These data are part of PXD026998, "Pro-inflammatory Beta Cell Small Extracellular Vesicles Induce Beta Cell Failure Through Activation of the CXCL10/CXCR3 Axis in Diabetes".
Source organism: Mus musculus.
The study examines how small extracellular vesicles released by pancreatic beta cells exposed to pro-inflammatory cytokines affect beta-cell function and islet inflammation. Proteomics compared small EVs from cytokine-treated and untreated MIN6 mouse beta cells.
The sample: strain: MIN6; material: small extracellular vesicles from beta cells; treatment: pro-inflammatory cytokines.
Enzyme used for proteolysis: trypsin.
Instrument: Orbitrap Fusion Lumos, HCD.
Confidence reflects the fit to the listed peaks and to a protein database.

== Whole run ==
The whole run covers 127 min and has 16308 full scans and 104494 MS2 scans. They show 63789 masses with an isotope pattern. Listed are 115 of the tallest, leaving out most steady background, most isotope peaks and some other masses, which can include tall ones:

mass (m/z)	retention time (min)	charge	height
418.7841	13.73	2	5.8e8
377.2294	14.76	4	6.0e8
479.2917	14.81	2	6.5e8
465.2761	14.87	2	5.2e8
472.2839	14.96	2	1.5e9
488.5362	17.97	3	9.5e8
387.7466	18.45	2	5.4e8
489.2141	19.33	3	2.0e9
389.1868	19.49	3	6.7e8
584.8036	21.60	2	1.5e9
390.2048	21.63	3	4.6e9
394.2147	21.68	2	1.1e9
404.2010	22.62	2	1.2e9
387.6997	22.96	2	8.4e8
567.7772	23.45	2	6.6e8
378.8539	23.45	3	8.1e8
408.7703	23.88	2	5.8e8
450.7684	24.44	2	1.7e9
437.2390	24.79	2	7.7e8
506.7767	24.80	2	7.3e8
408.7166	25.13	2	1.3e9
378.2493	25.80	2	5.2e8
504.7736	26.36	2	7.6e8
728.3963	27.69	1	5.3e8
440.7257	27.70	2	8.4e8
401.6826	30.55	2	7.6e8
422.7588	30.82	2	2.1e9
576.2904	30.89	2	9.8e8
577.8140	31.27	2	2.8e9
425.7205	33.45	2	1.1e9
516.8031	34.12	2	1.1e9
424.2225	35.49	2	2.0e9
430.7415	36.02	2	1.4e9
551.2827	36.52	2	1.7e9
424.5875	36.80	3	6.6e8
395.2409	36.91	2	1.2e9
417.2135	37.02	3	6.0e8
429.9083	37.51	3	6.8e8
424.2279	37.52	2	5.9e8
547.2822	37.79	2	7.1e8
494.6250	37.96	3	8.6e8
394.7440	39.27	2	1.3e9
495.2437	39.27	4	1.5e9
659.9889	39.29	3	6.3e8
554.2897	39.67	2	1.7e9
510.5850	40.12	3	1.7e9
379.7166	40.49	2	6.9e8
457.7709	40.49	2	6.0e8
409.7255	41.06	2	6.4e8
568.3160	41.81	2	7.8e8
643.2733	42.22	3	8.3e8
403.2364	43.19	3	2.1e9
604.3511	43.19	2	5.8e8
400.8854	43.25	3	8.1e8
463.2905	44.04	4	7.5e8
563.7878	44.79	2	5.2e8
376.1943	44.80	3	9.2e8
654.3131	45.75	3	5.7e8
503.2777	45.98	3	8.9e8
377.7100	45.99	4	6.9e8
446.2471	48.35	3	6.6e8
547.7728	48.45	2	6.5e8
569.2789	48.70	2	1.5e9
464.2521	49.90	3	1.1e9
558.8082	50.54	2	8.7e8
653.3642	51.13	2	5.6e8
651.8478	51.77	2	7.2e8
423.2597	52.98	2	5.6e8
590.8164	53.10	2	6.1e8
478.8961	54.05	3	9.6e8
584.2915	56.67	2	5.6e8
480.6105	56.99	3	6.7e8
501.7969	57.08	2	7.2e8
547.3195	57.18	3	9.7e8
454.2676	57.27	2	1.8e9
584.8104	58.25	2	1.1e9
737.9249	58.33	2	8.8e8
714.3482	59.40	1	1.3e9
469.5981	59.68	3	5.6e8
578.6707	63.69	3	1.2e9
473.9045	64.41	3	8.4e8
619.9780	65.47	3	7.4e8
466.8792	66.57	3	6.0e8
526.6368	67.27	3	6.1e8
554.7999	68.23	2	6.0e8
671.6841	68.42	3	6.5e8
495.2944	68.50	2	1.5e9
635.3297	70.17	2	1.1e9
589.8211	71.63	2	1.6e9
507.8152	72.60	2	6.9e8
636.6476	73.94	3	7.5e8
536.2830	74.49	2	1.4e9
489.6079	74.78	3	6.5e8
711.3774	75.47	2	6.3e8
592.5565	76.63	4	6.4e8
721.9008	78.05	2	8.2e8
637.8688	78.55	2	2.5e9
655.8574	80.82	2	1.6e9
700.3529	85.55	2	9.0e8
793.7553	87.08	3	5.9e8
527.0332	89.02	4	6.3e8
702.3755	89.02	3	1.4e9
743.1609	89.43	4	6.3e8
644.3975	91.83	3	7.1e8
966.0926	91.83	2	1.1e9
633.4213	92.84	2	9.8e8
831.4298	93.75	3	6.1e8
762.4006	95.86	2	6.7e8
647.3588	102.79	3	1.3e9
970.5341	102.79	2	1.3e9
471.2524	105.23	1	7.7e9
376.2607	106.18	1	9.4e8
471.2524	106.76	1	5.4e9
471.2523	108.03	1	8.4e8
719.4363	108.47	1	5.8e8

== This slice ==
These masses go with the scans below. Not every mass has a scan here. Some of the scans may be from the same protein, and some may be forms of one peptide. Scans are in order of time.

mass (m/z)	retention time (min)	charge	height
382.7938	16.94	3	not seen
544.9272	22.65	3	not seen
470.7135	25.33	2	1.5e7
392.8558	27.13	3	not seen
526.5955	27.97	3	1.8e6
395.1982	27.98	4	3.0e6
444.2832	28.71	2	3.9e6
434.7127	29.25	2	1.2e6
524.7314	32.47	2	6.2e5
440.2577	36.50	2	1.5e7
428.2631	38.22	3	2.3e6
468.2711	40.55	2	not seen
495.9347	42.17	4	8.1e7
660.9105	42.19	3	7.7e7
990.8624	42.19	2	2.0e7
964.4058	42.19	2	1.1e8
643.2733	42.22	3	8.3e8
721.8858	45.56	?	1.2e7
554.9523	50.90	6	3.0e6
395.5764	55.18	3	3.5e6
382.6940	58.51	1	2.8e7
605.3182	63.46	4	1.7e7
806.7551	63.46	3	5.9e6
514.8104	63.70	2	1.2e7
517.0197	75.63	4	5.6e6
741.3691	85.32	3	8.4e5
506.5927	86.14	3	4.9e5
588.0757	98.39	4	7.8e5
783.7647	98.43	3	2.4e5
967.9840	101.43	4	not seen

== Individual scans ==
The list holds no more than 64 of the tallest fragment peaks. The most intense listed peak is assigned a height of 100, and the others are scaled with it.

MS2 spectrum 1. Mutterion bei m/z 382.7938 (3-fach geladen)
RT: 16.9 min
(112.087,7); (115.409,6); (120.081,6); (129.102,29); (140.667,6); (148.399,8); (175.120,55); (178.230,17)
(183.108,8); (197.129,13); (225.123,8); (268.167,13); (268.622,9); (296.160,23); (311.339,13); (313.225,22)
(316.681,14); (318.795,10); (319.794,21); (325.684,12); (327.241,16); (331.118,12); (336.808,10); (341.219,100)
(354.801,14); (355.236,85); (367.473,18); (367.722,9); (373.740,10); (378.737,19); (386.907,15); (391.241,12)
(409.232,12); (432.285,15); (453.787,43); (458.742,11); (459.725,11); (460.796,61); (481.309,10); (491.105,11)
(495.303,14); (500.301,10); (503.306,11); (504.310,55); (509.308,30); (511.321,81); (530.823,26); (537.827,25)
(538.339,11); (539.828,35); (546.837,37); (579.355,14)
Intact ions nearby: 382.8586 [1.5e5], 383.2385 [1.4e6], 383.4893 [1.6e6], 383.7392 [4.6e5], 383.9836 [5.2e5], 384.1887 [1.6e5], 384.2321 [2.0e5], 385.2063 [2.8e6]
Peak labels: nothing assigned
Interpretation: unassigned

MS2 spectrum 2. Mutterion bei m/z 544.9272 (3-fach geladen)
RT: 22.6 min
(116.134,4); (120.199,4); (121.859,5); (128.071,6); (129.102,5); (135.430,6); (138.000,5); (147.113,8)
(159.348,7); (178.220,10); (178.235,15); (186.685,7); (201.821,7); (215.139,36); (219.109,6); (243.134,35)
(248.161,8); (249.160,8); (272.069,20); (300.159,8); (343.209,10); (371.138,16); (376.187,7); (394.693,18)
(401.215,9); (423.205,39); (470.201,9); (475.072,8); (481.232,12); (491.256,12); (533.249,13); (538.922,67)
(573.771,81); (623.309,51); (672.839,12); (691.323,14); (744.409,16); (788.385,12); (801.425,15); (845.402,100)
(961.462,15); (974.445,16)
Peak labels: {"343.209": "y3 +PAR", "744.409": "y7", "801.425": "y8 +G", "401.215": "y8++", "961.462": "y9 +C[Carbamidomethyl]", "481.232": "y9++", "573.771": "y11++ +GQ", "623.309": "y12++ +V", "672.839": "y13++ +V", "272.069": "b2-NH3", "371.138": "b3-NH3", "470.201": "b4-NH3", "538.922": "prec-H2O+++"}
Interpretation: QC[Carbamidomethyl]VVGQC[Carbamidomethyl]GGSEKPAR [0.99]
Source protein: Conserved oligomeric Golgi complex subunit 1 (Cog1, Q9Z160)

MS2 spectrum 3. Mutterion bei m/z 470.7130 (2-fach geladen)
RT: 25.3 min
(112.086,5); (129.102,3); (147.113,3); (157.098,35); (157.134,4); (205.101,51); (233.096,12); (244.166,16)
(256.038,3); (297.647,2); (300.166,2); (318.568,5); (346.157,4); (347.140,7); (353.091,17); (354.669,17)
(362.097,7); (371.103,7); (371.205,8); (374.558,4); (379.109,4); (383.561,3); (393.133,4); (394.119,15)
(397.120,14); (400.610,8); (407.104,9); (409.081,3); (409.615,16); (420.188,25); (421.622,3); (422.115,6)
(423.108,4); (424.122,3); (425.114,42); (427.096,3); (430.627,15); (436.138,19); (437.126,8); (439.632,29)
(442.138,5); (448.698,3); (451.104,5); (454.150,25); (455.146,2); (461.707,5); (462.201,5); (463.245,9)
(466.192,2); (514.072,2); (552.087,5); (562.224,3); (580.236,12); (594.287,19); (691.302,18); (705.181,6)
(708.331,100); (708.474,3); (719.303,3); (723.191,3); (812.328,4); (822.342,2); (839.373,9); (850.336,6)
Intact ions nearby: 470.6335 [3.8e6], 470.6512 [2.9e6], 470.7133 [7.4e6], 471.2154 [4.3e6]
Peak labels: {"147.113": "y1 +K", "463.245": "y3 +C[Carbamidomethyl]R", "594.287": "y4 +M", "297.647": "y4++", "708.331": "y5 +N", "354.669": "y5++", "839.373": "y6 +M", "420.188": "y6++", "233.096": "b2 +TM", "347.140": "b3 +N", "129.102": "y1-H2O", "691.302": "y5-NH3", "346.157": "y5-NH3++", "822.342": "y6-NH3", "205.101": "a2", "461.707": "prec-H2O++", "462.201": "prec-NH3++", "562.224": "int(NMC[Carbamidomethyl]R)", "112.086": "immonium R-NH3"}
Interpretation: TMNMC[Carbamidomethyl]RK [0.95]

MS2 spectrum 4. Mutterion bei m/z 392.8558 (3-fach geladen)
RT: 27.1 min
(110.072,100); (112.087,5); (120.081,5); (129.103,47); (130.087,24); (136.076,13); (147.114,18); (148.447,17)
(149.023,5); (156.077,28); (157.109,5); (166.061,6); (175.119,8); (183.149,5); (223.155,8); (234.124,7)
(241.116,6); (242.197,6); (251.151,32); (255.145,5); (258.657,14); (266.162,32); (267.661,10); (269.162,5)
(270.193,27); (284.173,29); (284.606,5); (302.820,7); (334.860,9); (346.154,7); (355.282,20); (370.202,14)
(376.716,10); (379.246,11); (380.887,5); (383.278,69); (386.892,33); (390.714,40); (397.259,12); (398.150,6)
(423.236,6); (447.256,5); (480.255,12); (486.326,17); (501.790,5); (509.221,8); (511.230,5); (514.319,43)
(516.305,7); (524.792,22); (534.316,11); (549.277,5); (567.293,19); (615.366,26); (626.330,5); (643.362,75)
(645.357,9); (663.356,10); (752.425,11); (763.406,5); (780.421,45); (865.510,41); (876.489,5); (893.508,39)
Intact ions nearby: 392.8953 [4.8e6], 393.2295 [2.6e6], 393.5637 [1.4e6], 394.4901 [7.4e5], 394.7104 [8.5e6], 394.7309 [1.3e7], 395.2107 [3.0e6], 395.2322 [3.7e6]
Peak labels: {"175.119": "y1 +R", "423.236": "y3 +TF", "480.255": "y4 +G", "567.293": "y5 +S", "346.154": "b3 +KGC[Carbamidomethyl]", "509.221": "b4 +Y", "157.109": "y1-H2O", "549.277": "y5-H2O", "112.087": "immonium R-NH3", "120.081": "immonium F", "136.076": "immonium Y"}
Interpretation: KGC[Carbamidomethyl]YTSGTFR [0.90]
Source protein: DNA replication licensing factor MCM3 (Mcm3, P25206)
Another precursor seems to contribute: RILMEHIHK (3+), giving y1 147.114, b2 270.193, y2 284.173, b3 383.278, b4 514.319, y4 534.316, b5 643.362, y5 663.356, b6 780.421, b7 893.508

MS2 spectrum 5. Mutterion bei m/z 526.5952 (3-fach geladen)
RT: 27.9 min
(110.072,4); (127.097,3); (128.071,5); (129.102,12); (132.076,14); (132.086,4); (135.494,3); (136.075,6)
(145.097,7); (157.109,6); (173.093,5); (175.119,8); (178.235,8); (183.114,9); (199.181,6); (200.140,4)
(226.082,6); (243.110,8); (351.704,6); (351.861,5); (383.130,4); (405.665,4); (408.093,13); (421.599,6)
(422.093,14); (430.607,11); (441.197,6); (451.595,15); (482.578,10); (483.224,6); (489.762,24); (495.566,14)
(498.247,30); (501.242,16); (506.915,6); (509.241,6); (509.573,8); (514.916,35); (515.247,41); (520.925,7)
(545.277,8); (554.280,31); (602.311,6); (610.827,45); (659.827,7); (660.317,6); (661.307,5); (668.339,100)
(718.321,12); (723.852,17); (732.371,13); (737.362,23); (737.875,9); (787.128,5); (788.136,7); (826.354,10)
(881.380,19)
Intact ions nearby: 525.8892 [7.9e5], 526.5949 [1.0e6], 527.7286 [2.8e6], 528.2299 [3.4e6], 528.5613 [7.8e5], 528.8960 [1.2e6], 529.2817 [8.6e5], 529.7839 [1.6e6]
Peak labels: {"175.119": "y1 +R", "351.704": "y5++", "489.762": "y7++ +FE", "554.280": "y8++ +E", "610.827": "y9++ +L", "668.339": "y10++ +D", "732.371": "y11++ +Q", "243.110": "b2 +NQ", "157.109": "y1-H2O", "545.277": "y8-H2O++", "602.311": "y9-NH3++", "659.827": "y10-NH3++", "723.852": "y11-NH3++", "226.082": "b2-NH3", "520.925": "prec-NH3+++"}
Interpretation: NQDLEFERNKER [0.99]

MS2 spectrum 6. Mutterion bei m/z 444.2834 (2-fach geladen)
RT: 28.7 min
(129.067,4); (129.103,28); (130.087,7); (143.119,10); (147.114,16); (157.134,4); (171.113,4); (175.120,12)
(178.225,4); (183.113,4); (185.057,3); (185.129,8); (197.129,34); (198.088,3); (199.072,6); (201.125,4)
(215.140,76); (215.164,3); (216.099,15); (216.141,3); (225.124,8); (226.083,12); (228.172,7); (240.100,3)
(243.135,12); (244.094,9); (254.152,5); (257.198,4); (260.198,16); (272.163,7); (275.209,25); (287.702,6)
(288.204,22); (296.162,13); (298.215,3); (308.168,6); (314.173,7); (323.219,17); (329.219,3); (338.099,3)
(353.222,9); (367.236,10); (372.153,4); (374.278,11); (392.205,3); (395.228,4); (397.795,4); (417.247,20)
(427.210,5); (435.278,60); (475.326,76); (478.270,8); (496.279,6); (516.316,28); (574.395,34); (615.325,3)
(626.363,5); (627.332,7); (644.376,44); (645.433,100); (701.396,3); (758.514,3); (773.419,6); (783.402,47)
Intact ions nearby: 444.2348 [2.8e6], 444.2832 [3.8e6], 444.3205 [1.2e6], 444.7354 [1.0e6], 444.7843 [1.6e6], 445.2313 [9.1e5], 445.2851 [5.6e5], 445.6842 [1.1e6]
Peak labels: {"147.114": "y1 +K", "275.209": "y2 +K", "374.278": "y3 +V", "475.326": "y4 +T", "574.395": "y5 +V", "287.702": "y5++", "645.433": "y6 +A", "323.219": "y6++", "758.514": "y7 +I", "243.135": "b2 +EI", "314.173": "b3 +A", "129.103": "y1-H2O", "130.087": "y1-NH3", "257.198": "y2-H2O", "225.124": "b2-H2O", "296.162": "b3-H2O", "395.228": "b4-H2O", "496.279": "b5-H2O", "215.140": "a2", "435.278": "prec-H2O++", "143.119": "int(AV-CO)", "157.134": "int(IA-CO)", "171.113": "int(AV)", "183.113": "int(VT-H2O)", "185.129": "int(IA)", "201.125": "int(VT)", "228.172": "int(VK)", "254.152": "int(AVT-H2O)", "272.163": "int(AVT)", "329.219": "int(TVK)", "216.141": "a2 M+1"}
Interpretation: EIAVTVKK [0.99]
Source protein: T-complex protein 1 subunit eta (Cct7, P80313)

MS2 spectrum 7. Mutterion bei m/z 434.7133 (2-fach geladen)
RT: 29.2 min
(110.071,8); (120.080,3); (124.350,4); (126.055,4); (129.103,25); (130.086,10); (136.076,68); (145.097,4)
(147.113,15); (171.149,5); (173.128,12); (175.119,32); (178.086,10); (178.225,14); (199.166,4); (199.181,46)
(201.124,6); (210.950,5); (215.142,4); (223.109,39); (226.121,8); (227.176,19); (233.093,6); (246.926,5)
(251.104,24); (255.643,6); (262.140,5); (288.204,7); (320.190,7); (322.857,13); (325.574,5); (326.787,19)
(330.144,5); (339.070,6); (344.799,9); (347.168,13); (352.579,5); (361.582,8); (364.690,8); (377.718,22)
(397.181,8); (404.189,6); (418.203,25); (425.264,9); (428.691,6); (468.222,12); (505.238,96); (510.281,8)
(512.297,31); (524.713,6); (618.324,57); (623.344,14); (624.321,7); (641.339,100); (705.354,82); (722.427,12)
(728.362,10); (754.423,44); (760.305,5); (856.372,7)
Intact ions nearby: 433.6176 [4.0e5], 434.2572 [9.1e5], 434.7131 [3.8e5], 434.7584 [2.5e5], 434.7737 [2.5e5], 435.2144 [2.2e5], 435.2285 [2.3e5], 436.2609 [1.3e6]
Peak labels: {"175.119": "y1 +R", "347.168": "y3 +GD", "418.203": "y4 +A", "505.238": "y5 +S", "618.324": "y6 +I", "705.354": "y7 +S", "251.104": "b2 +YS", "330.144": "y3-NH3", "233.093": "b2-H2O", "223.109": "a2", "173.128": "int(SI-CO)", "201.124": "int(SI)", "136.076": "immonium Y"}
Interpretation: YSISAGDR [0.99]

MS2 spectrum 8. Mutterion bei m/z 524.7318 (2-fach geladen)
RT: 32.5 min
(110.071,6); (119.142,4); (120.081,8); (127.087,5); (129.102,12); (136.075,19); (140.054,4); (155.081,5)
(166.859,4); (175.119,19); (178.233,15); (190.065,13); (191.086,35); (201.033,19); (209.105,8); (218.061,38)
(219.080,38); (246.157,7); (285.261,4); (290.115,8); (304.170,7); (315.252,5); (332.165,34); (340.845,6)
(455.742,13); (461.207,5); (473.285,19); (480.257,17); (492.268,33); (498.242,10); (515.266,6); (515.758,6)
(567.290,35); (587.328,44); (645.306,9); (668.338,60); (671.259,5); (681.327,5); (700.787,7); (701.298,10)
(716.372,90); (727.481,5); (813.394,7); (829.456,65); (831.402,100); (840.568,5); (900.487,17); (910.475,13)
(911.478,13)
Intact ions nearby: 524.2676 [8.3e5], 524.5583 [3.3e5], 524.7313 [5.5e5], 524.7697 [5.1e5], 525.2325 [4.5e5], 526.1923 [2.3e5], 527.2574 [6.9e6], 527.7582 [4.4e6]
Against scan 4, the neutral mass is about 128.10 Da lighter. Shared peaks include scan 4's y1, y4 and y5. Shifted by that mass: that scan's b3 to 218.061 (b2 here).
Peak labels: {"175.119": "y1 +R", "480.257": "y4 +GTF", "567.290": "y5 +S", "668.338": "y6 +T", "831.402": "y7 +Y", "218.061": "b2 +GC[Carbamidomethyl]", "813.394": "y7-H2O", "190.065": "a2", "120.081": "immonium F", "136.075": "immonium Y"}
Interpretation: GC[Carbamidomethyl]YTSGTFR [0.99]
Source protein: DNA replication licensing factor MCM3 (Mcm3, P25206)

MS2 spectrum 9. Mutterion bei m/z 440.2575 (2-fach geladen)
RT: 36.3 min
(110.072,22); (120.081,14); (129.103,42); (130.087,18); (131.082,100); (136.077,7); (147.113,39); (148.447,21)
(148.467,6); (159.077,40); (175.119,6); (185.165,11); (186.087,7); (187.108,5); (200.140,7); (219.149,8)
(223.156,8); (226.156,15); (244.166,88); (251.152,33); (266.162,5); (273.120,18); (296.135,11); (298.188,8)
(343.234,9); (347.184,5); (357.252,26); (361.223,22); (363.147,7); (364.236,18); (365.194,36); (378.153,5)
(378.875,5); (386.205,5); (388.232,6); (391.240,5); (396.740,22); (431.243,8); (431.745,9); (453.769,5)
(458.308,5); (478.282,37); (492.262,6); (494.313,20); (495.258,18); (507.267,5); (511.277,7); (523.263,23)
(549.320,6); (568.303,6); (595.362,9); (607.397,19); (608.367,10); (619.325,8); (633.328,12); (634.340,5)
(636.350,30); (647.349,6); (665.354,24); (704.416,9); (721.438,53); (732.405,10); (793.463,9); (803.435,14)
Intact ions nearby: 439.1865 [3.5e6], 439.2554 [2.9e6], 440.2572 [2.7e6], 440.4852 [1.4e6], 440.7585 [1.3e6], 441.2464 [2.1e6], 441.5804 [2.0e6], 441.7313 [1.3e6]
Peak labels: {"147.113": "y1 +K", "244.166": "y2 +P", "357.252": "y3 +L", "494.313": "y4 +H", "607.397": "y5 +L", "721.438": "y6 +N", "361.223": "y6++", "396.740": "y7++ +A", "159.077": "b2 +SA", "273.120": "b3 +N", "386.205": "b4 +L", "523.263": "b5 +H", "636.350": "b6 +L", "129.103": "y1-H2O", "130.087": "y1-NH3", "226.156": "y2-H2O", "704.416": "y6-NH3", "388.232": "y7-NH3++", "619.325": "b6-NH3", "131.082": "a2", "431.745": "prec-NH3++", "186.087": "int(AN)", "223.156": "int(LH-CO)", "251.152": "int(LH)", "364.236": "int(LHL)", "365.194": "int(NLH)", "478.282": "int(NLHL)", "110.072": "immonium H"}
Interpretation: SANLHLPK [0.99]

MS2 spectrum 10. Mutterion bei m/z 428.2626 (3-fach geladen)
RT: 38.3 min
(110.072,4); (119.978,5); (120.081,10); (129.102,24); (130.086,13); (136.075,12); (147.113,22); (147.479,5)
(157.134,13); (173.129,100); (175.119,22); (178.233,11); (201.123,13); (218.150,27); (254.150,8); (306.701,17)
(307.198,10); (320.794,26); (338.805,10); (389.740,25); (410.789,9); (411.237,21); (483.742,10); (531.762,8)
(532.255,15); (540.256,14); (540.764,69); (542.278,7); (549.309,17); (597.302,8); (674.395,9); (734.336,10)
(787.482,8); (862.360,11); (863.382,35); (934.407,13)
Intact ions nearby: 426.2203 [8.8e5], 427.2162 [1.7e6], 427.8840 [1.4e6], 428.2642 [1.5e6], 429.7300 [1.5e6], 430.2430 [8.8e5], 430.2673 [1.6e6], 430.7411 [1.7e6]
Peak labels: nothing assigned
Interpretation: no peptide assigned

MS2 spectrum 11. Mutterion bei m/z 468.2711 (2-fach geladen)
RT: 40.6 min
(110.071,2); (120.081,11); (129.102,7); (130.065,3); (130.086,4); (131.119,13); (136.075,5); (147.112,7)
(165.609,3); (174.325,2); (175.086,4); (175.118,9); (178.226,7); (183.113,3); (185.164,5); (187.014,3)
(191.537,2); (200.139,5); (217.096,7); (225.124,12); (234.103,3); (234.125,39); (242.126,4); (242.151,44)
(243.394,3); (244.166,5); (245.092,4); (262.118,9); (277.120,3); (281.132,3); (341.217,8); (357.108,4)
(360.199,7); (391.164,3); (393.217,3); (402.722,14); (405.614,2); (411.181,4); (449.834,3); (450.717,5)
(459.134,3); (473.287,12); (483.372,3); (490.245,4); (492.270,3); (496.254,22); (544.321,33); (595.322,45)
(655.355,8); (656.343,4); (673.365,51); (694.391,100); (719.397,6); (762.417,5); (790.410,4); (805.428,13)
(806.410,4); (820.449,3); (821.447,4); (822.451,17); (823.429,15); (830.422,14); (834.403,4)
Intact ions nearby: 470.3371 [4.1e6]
Peak labels: {"175.118": "y1 +R", "496.254": "y4 +GTY", "595.322": "y5 +V", "694.391": "y6 +V", "822.451": "y7 +Q", "242.151": "b2 +IQ", "341.217": "b3 +V", "805.428": "y7-NH3", "402.722": "y7-H2O++", "225.124": "b2-NH3", "136.075": "immonium Y"}
Interpretation: IQVVGTYR [0.99]
Source protein: DNA replication licensing factor MCM3 (Mcm3, P25206)

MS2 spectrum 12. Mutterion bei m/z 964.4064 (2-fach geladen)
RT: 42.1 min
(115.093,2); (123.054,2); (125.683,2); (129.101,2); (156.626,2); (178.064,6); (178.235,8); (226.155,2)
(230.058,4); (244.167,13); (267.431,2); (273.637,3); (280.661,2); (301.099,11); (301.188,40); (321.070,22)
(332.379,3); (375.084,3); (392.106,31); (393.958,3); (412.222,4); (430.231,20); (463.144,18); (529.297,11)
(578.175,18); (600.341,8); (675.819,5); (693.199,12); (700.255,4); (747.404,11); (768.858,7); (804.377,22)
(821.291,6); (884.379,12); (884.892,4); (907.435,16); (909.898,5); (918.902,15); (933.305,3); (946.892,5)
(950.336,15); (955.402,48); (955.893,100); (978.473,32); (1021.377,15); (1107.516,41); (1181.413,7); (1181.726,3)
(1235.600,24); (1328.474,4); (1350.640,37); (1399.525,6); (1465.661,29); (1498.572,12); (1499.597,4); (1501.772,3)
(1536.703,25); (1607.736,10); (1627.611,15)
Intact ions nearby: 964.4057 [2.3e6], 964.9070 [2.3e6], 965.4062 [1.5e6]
Peak labels: {"244.167": "y2 +PK", "301.188": "y3 +G", "430.231": "y4 +E", "529.297": "y5 +V", "600.341": "y6 +A", "747.404": "y7 +F", "907.435": "y8 +C[Carbamidomethyl]", "978.473": "y9 +A", "1107.516": "y10 +E", "1235.600": "y11 +K", "1350.640": "y12 +D", "675.819": "y12++", "1465.661": "y13 +D", "1536.703": "y14 +A", "768.858": "y14++", "1607.736": "y15 +A", "804.377": "y15++", "884.379": "y16++ +C[Carbamidomethyl]", "321.070": "b2 +C[Carbamidomethyl]C[Carbamidomethyl]", "392.106": "b3 +A", "463.144": "b4 +A", "578.175": "b5 +D", "693.199": "b6 +D", "821.291": "b7 +K", "950.336": "b8 +E", "1021.377": "b9 +A", "1181.413": "b10 +C[Carbamidomethyl]", "1328.474": "b11 +F", "1399.525": "b12 +A", "700.255": "b12++", "1498.572": "b13 +V", "1627.611": "b14 +E", "129.101": "y1-H2O", "226.155": "y2-H2O", "412.222": "y4-H2O", "933.305": "b8-NH3", "955.402": "prec-H2O++", "955.893": "prec-NH3++"}
Interpretation: C[Carbamidomethyl]C[Carbamidomethyl]AADDKEAC[Carbamidomethyl]FAVEGPK [0.99]

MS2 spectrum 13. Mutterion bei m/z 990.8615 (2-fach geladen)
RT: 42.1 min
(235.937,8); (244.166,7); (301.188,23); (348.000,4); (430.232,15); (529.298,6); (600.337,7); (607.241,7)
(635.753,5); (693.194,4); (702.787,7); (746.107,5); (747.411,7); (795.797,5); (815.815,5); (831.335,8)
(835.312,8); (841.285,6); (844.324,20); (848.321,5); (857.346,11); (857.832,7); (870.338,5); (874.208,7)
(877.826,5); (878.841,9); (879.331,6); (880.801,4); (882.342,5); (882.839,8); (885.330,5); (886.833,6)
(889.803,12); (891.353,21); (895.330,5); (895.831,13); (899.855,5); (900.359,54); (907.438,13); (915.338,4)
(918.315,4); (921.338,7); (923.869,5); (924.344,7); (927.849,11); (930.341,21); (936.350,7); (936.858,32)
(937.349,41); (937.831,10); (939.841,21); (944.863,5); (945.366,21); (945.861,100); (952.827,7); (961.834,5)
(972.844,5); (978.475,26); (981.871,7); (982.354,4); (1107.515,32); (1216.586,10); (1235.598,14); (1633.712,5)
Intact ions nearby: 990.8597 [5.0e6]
Relative to scan 12, the neutral mass is about 52.91 Da heavier. Shared peaks include scan 12's y4, y5, y6, y7, y8, y9, y10 and y11. Moved by the same mass: that scan's b6 to 746.107, b7 to 874.208.
Peak labels: {"244.166": "y2 +PK", "301.188": "y3 +G", "430.232": "y4 +E", "529.298": "y5 +V", "600.337": "y6 +A", "747.411": "y7 +F", "907.438": "y8 +C[Carbamidomethyl]", "978.475": "y9 +A", "1107.515": "y10 +E", "1235.598": "y11 +K", "746.107": "b6", "874.208": "b7 +K", "982.354": "prec-NH3++"}
Interpretation: C[Carbamidomethyl]C[Carbamidomethyl]AADDKEAC[Carbamidomethyl]FAVEGPK with an iron(III) ion in place of three protons (+52.911 Da); the site is not settled [0.90]

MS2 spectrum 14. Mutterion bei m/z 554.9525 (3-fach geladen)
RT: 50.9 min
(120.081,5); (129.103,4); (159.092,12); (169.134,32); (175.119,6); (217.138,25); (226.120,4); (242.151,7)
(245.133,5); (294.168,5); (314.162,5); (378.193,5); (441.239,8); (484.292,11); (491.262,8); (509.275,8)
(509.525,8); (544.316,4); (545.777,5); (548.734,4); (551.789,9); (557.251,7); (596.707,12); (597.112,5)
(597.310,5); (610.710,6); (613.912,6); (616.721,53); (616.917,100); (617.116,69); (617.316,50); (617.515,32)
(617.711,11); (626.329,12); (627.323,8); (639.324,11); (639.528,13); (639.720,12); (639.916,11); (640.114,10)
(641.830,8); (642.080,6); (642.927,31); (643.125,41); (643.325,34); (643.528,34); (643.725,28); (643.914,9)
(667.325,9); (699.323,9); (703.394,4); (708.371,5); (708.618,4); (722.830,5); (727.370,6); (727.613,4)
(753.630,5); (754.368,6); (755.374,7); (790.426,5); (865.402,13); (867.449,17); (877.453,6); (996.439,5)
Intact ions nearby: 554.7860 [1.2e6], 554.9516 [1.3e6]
Peak labels: nothing assigned
Interpretation: no reliable match

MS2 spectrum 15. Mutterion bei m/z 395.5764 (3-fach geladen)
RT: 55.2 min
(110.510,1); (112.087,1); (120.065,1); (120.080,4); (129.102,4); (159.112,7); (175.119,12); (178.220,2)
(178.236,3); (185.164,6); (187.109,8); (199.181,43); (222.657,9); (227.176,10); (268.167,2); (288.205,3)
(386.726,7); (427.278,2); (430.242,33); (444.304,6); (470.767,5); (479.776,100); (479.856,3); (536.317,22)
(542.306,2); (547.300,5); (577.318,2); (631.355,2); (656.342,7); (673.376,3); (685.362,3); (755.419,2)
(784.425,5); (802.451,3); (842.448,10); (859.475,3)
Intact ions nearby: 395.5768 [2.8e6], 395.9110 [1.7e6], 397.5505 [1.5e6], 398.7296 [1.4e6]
Peak labels: {"175.119": "y1 +R", "444.304": "y3 +LR", "222.657": "y3++", "673.376": "y5 +ND", "386.726": "y6++ +V", "859.475": "y7 +S", "430.242": "y7++", "479.776": "y8++ +V", "536.317": "y9++ +I", "227.176": "b2 +LI", "427.278": "y3-NH3", "542.306": "y4-NH3", "656.342": "y5-NH3", "755.419": "y6-NH3", "842.448": "y7-NH3", "470.767": "y8-H2O++", "199.181": "a2", "159.112": "int(VS-CO)", "187.109": "int(VS)", "112.087": "immonium R-NH3"}
Interpretation: LIVSVNDLRR [0.99]
Source protein: DNA replication licensing factor MCM3 (Mcm3, P25206)

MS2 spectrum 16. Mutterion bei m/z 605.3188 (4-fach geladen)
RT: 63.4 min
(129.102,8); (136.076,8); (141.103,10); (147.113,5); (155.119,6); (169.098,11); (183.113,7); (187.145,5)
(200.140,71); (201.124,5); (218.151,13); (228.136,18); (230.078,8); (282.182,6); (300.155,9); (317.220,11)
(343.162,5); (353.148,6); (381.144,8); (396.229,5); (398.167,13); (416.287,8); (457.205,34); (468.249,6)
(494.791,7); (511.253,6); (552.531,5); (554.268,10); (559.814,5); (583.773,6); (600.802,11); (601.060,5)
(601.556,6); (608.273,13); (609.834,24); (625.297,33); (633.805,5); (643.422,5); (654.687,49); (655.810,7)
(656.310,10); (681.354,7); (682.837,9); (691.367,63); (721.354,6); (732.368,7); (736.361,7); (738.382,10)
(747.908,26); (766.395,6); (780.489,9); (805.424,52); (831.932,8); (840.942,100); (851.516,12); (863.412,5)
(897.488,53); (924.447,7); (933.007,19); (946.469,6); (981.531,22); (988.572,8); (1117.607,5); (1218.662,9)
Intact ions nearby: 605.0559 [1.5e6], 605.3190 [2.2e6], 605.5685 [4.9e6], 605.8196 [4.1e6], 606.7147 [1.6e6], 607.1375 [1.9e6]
Peak labels: {"147.113": "y1 +K", "218.151": "y2 +A", "317.220": "y3 +V", "416.287": "y4 +V", "643.422": "y6 +QV", "851.516": "y8 +AH", "988.572": "y9 +H", "494.791": "y9++", "1117.607": "y10 +E", "1218.662": "y11 +T", "609.834": "y11++", "691.367": "y12++ +Y", "747.908": "y13++ +I", "805.424": "y14++ +D", "840.942": "y15++ +A", "897.488": "y16++ +I", "933.007": "y17++ +A", "981.531": "y18++ +P", "654.687": "y18+++", "228.136": "b2 +NI", "343.162": "b3 +D", "457.205": "b4 +N", "625.297": "b6 +PA", "738.382": "b7 +I", "924.447": "b9 +AD", "129.102": "y1-H2O", "201.124": "y2-NH3", "831.932": "y15-H2O++", "608.273": "b6-NH3", "721.354": "b7-NH3", "200.140": "a2", "601.060": "prec-NH3++++", "141.103": "int(PA-CO)", "169.098": "int(PA)", "230.078": "int(DN)", "282.182": "int(PAI)", "300.155": "int(IAD)", "396.229": "int(NPAI)", "398.167": "int(DNPA)", "468.249": "int(PAIAD)", "136.076": "immonium Y"}
Interpretation: NIDNPAIADIYTEHAHQVVVAK [0.99]
Source protein: WD repeat-containing protein 1 (Wdr1, O88342)

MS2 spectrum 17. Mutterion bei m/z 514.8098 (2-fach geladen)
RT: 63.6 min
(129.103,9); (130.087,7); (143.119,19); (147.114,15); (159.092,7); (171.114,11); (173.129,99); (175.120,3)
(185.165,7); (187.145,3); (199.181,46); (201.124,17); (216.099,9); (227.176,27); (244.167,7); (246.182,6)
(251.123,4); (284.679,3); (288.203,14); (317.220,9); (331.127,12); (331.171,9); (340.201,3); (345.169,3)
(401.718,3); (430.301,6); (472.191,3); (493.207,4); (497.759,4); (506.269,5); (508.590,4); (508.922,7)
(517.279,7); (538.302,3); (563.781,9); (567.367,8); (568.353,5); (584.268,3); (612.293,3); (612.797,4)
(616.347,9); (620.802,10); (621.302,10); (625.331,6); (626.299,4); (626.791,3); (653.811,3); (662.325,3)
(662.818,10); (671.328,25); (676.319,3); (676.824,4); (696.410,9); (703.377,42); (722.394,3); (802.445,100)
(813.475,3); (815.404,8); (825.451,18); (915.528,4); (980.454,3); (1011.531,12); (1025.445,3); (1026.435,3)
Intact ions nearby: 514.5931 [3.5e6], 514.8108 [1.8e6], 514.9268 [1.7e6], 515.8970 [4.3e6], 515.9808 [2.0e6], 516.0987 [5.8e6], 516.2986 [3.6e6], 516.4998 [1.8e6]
Against scan 15, this peptide measures about 156.10 Da lighter. The peaks in common include that scan's b2 and y1. Moved by the same mass: scan 15's y3 to 288.203 (y2 here), y5 to 517.279 (y4 here), y7 to 703.377 (y6 here).
Peak labels: {"175.120": "y1 +R", "288.203": "y2 +L", "517.279": "y4 +ND", "616.347": "y5 +V", "703.377": "y6 +S", "802.445": "y7 +V", "915.528": "y8 +I", "227.176": "b2 +LI", "199.181": "a2"}
Interpretation: LIVSVNDLR [0.99]
Source protein: DNA replication licensing factor MCM3 (Mcm3, P25206)
Another precursor seems to contribute: SLTNDWEEHLAVK (3+), giving y1 147.114, b2 201.124, y2 246.182, y3 317.220, y5 567.367, y6 696.410, y7 825.451, y8 1011.531

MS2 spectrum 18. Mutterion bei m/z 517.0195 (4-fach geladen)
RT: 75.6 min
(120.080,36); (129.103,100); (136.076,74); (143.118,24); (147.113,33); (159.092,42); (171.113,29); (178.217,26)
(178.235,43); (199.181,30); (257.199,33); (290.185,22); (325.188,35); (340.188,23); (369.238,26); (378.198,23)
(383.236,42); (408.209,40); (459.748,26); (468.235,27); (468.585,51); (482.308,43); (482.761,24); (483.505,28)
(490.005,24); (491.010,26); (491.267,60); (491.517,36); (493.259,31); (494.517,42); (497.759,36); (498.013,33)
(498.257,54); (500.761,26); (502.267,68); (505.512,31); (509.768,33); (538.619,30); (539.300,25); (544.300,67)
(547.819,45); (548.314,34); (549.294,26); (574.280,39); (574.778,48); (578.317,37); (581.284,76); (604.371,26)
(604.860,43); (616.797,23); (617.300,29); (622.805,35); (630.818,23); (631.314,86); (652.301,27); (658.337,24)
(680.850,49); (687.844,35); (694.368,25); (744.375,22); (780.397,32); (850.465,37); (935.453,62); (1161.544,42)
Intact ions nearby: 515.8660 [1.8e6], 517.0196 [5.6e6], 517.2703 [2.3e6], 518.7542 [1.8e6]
Peak labels: {"147.113": "y1 +K", "408.209": "y4 +SSS", "578.317": "y6 +AV", "257.199": "b2 +KK", "129.103": "b2++", "482.308": "b5 +PAG", "290.185": "b6++ +P", "383.236": "b8++ +SV", "574.280": "b11++ +SE[Cation:Fe]L", "630.818": "b12++ +I", "744.375": "b14++ +VQ", "325.188": "b7-NH3++", "574.778": "b11++ M+1"}
Interpretation: KKPAGPSVSELIVQAVSSSK, carrying an iron(III) ion in place of three protons (+52.911 Da) at an undetermined site [0.40]
Source protein: Histone H1.1 (H1-1, P43275), if the peptide is right

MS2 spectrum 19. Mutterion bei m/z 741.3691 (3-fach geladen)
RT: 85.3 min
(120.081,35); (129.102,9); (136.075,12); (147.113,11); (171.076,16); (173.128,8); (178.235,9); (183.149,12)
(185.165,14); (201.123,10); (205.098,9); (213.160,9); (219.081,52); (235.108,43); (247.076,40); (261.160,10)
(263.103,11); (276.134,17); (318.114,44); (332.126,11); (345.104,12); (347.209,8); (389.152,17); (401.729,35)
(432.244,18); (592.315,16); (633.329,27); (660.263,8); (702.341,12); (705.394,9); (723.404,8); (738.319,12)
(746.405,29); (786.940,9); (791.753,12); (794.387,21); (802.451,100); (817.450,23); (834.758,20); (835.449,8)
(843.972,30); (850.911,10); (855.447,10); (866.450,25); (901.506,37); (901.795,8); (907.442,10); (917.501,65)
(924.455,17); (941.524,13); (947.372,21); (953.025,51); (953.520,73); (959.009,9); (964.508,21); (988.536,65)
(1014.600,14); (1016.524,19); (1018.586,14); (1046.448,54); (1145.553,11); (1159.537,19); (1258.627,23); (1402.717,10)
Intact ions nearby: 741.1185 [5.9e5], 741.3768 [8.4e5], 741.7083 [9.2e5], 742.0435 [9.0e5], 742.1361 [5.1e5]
Peak labels: {"147.113": "y1 +K", "261.160": "y2 +N", "855.447": "y8", "794.387": "y15++", "850.911": "y16++ +L", "924.455": "y17++ +F", "205.098": "b2 +FG", "276.134": "b3 +A", "129.102": "y1-H2O", "120.081": "immonium F"}
Interpretation: FGAVFLWDTGSSVGEITGHNK [0.75]
Source protein: WD repeat-containing protein 1 (Wdr1, O88342), if the peptide is right

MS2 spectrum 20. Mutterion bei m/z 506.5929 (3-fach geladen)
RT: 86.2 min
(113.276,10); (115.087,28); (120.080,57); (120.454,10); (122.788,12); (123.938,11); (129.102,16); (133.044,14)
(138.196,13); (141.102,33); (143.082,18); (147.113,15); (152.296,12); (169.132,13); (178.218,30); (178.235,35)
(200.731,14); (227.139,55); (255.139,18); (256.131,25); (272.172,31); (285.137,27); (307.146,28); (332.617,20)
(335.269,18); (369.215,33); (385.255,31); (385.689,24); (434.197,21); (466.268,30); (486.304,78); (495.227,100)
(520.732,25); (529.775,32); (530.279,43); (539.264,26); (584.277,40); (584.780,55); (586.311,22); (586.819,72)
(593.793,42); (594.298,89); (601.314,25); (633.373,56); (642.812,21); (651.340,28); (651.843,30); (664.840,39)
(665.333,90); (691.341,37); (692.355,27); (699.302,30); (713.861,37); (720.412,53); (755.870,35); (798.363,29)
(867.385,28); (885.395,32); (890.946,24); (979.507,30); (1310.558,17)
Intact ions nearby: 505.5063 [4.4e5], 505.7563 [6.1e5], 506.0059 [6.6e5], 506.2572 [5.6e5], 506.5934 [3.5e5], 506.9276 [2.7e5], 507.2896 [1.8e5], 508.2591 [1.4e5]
Peak labels: {"272.172": "y2 +PR", "385.255": "y3 +L", "486.304": "y4 +T", "633.373": "y5 +F", "720.412": "y6 +S", "979.507": "y8 +C[Carbamidomethyl]V", "255.139": "b2 +[Delta:H(2)C(2)]-DL", "539.264": "b4 +FH", "699.302": "b5 +C[Carbamidomethyl]", "798.363": "b6 +V", "885.395": "b7 +S", "867.385": "b7-H2O", "434.197": "b7-H2O++", "227.139": "a2", "120.080": "immonium F", "133.044": "immonium C(cam)"}
Interpretation: [Delta:H(2)C(2)]-DLFHC[Carbamidomethyl]VSFTLPR [0.55]

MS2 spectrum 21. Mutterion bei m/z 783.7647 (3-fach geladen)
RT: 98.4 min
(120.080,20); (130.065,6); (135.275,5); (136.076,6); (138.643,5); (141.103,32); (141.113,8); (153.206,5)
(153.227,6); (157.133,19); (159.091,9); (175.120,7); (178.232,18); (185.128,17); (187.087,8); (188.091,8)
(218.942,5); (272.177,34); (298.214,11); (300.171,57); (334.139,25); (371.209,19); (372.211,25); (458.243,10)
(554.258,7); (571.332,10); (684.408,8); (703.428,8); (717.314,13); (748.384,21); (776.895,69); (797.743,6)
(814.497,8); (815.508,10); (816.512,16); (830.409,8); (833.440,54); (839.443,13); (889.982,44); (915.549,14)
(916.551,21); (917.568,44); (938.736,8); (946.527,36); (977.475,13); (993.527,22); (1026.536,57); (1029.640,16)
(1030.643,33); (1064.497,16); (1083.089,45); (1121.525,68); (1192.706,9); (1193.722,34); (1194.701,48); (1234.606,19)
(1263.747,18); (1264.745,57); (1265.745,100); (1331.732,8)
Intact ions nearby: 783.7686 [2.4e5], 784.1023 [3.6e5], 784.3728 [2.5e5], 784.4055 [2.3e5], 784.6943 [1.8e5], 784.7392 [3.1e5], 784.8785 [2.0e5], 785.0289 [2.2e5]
Peak labels: {"175.120": "y1 +R", "748.384": "y13++", "776.895": "y14++ +G", "833.440": "y15++ +L", "889.982": "y16++ +L", "946.527": "y17++ +L", "1026.536": "y18++ +C[Carbamidomethyl]", "1083.089": "y19++ +L", "185.128": "b2 +AI", "298.214": "b3 +L", "458.243": "b4 +C[Carbamidomethyl]", "571.332": "b5 +L", "684.408": "b6 +L", "157.133": "a2"}
Interpretation: AILC[Carbamidomethyl]LLLGGVERELENGSHIR [0.90]
Source protein: DNA replication licensing factor MCM3 (Mcm3, P25206)
Another precursor seems to contribute: DAFLGSFLYEYSR (2+), giving b3 334.139, y4 554.258, y6 830.409, y7 977.475, y9 1121.525, y10 1234.606

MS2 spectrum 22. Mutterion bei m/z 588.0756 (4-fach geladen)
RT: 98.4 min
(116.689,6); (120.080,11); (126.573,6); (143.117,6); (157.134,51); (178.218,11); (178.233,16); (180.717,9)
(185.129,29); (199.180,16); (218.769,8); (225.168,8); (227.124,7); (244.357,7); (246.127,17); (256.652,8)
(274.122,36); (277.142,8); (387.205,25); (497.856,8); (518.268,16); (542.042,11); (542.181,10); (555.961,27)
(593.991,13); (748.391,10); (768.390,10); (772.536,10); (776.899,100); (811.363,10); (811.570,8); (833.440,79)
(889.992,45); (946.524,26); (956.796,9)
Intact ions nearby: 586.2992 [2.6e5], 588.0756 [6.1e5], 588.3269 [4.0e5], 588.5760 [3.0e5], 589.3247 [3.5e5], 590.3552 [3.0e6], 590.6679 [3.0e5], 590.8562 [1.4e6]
The same neutral mass as scan 21, at another charge and at about the same time. Shared peaks include scan 21's b2, y13++, y14++, y15++, y16++ and y17++.
Peak labels: {"256.652": "y4++", "748.391": "y13++", "776.899": "y14++ +G", "518.268": "y14+++", "833.440": "y15++ +L", "555.961": "y15+++", "889.992": "y16++ +L", "946.524": "y17++ +L", "542.042": "y19++++ +LC[Carbamidomethyl]", "185.129": "b2 +AI", "768.390": "y14-NH3++", "157.134": "a2", "246.127": "int(LC[Carbamidomethyl]-CO)", "274.122": "int(LC[Carbamidomethyl])", "387.205": "int(ILC[Carbamidomethyl])"}
Interpretation: AILC[Carbamidomethyl]LLLGGVERELENGSHIR [0.90]
Source protein: DNA replication licensing factor MCM3 (Mcm3, P25206)

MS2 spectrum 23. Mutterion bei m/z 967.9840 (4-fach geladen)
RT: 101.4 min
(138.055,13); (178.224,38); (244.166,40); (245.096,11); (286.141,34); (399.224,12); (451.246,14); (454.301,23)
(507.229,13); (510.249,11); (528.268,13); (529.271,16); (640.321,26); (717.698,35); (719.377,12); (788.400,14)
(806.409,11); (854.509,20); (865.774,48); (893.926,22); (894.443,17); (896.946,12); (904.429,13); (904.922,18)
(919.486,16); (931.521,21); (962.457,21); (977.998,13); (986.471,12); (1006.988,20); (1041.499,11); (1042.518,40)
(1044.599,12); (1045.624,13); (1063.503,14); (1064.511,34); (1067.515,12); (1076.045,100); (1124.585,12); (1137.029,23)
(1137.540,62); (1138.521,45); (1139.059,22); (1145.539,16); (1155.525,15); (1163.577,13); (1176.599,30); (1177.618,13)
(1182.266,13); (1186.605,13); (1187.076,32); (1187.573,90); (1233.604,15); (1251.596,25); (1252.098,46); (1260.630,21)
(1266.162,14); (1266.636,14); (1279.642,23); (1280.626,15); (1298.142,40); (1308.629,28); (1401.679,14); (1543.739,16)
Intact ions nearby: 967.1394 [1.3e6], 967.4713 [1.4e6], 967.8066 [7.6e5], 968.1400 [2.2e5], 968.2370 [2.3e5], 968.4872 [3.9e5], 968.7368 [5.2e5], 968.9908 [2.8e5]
Peak labels: {"640.321": "y5", "1279.642": "y11", "904.429": "y15++", "1139.059": "y20++", "719.377": "b6", "806.409": "b7 +S", "919.486": "b8 +L", "1176.599": "b10 +QE", "1401.679": "b25++", "788.400": "b7-H2O", "451.246": "b8-H2O++", "904.922": "y15++ M+1"}
Interpretation: HLEEPLSLQELDTSSGVLLPFFDPDTNIVYLC[Carbamidomethyl]GK, carrying a sodium ion in place of a proton (+21.982 Da) at an undetermined site [0.40]

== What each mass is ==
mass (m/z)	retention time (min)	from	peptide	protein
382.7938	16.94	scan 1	unknown	-
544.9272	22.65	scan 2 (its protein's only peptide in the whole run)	QC[Carbamidomethyl]VVGQC[Carbamidomethyl]GGSEKPAR	Cog1 (rests on one peptide)
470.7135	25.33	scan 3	TMNMC[Carbamidomethyl]RK	-
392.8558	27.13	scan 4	KGC[Carbamidomethyl]YTSGTFR	Mcm3
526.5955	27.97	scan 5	NQDLEFERNKER	-
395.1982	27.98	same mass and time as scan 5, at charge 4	NQDLEFERNKER	-
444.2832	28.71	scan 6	EIAVTVKK	Cct7
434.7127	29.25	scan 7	YSISAGDR	-
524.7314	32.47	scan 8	GC[Carbamidomethyl]YTSGTFR	Mcm3
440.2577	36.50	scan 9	SANLHLPK	-
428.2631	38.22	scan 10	unknown	-
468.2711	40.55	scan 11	IQVVGTYR	Mcm3
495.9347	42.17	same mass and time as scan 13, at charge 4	C[Carbamidomethyl]C[Carbamidomethyl]AADDKEAC[Carbamidomethyl]FAVEGPK with an iron(III) ion in place of three protons (+52.911 Da) (unlocalised)	-
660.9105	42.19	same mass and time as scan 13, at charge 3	C[Carbamidomethyl]C[Carbamidomethyl]AADDKEAC[Carbamidomethyl]FAVEGPK + an iron(III) ion in place of three protons (+52.911 Da) (site open)	-
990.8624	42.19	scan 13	C[Carbamidomethyl]C[Carbamidomethyl]AADDKEAC[Carbamidomethyl]FAVEGPK plus an iron(III) ion in place of three protons (+52.911 Da), site not determined	-
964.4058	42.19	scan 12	C[Carbamidomethyl]C[Carbamidomethyl]AADDKEAC[Carbamidomethyl]FAVEGPK	-
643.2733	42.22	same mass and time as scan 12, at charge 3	C[Carbamidomethyl]C[Carbamidomethyl]AADDKEAC[Carbamidomethyl]FAVEGPK	-
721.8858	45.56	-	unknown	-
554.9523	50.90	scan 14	unknown	-
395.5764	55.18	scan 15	LIVSVNDLRR	Mcm3
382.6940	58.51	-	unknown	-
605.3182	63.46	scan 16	NIDNPAIADIYTEHAHQVVVAK	Wdr1
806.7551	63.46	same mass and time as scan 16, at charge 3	NIDNPAIADIYTEHAHQVVVAK	Wdr1
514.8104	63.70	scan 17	LIVSVNDLR	Mcm3
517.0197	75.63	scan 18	KKPAGPSVSELIVQAVSSSK plus an iron(III) ion in place of three protons (+52.911 Da), site not determined (only a guess)	H1-1, if the peptide is right
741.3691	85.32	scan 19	FGAVFLWDTGSSVGEITGHNK (uncertain)	Wdr1, if the peptide is right
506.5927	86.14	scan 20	[Delta:H(2)C(2)]-DLFHC[Carbamidomethyl]VSFTLPR (uncertain)	-
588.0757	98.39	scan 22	AILC[Carbamidomethyl]LLLGGVERELENGSHIR	Mcm3
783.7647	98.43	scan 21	AILC[Carbamidomethyl]LLLGGVERELENGSHIR	Mcm3
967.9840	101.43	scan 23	HLEEPLSLQELDTSSGVLLPFFDPDTNIVYLC[Carbamidomethyl]GK, carrying a sodium ion in place of a proton (+21.982 Da) at an undetermined site (only a guess)	-

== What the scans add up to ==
- Scans 4, 8, 11, 15, 17, 21 and 22: 6 peptides of DNA replication licensing factor MCM3 (Mcm3, P25206). These scans cover residues 47-56, 235-242, 248-257 and 316-336 of its 812 residues.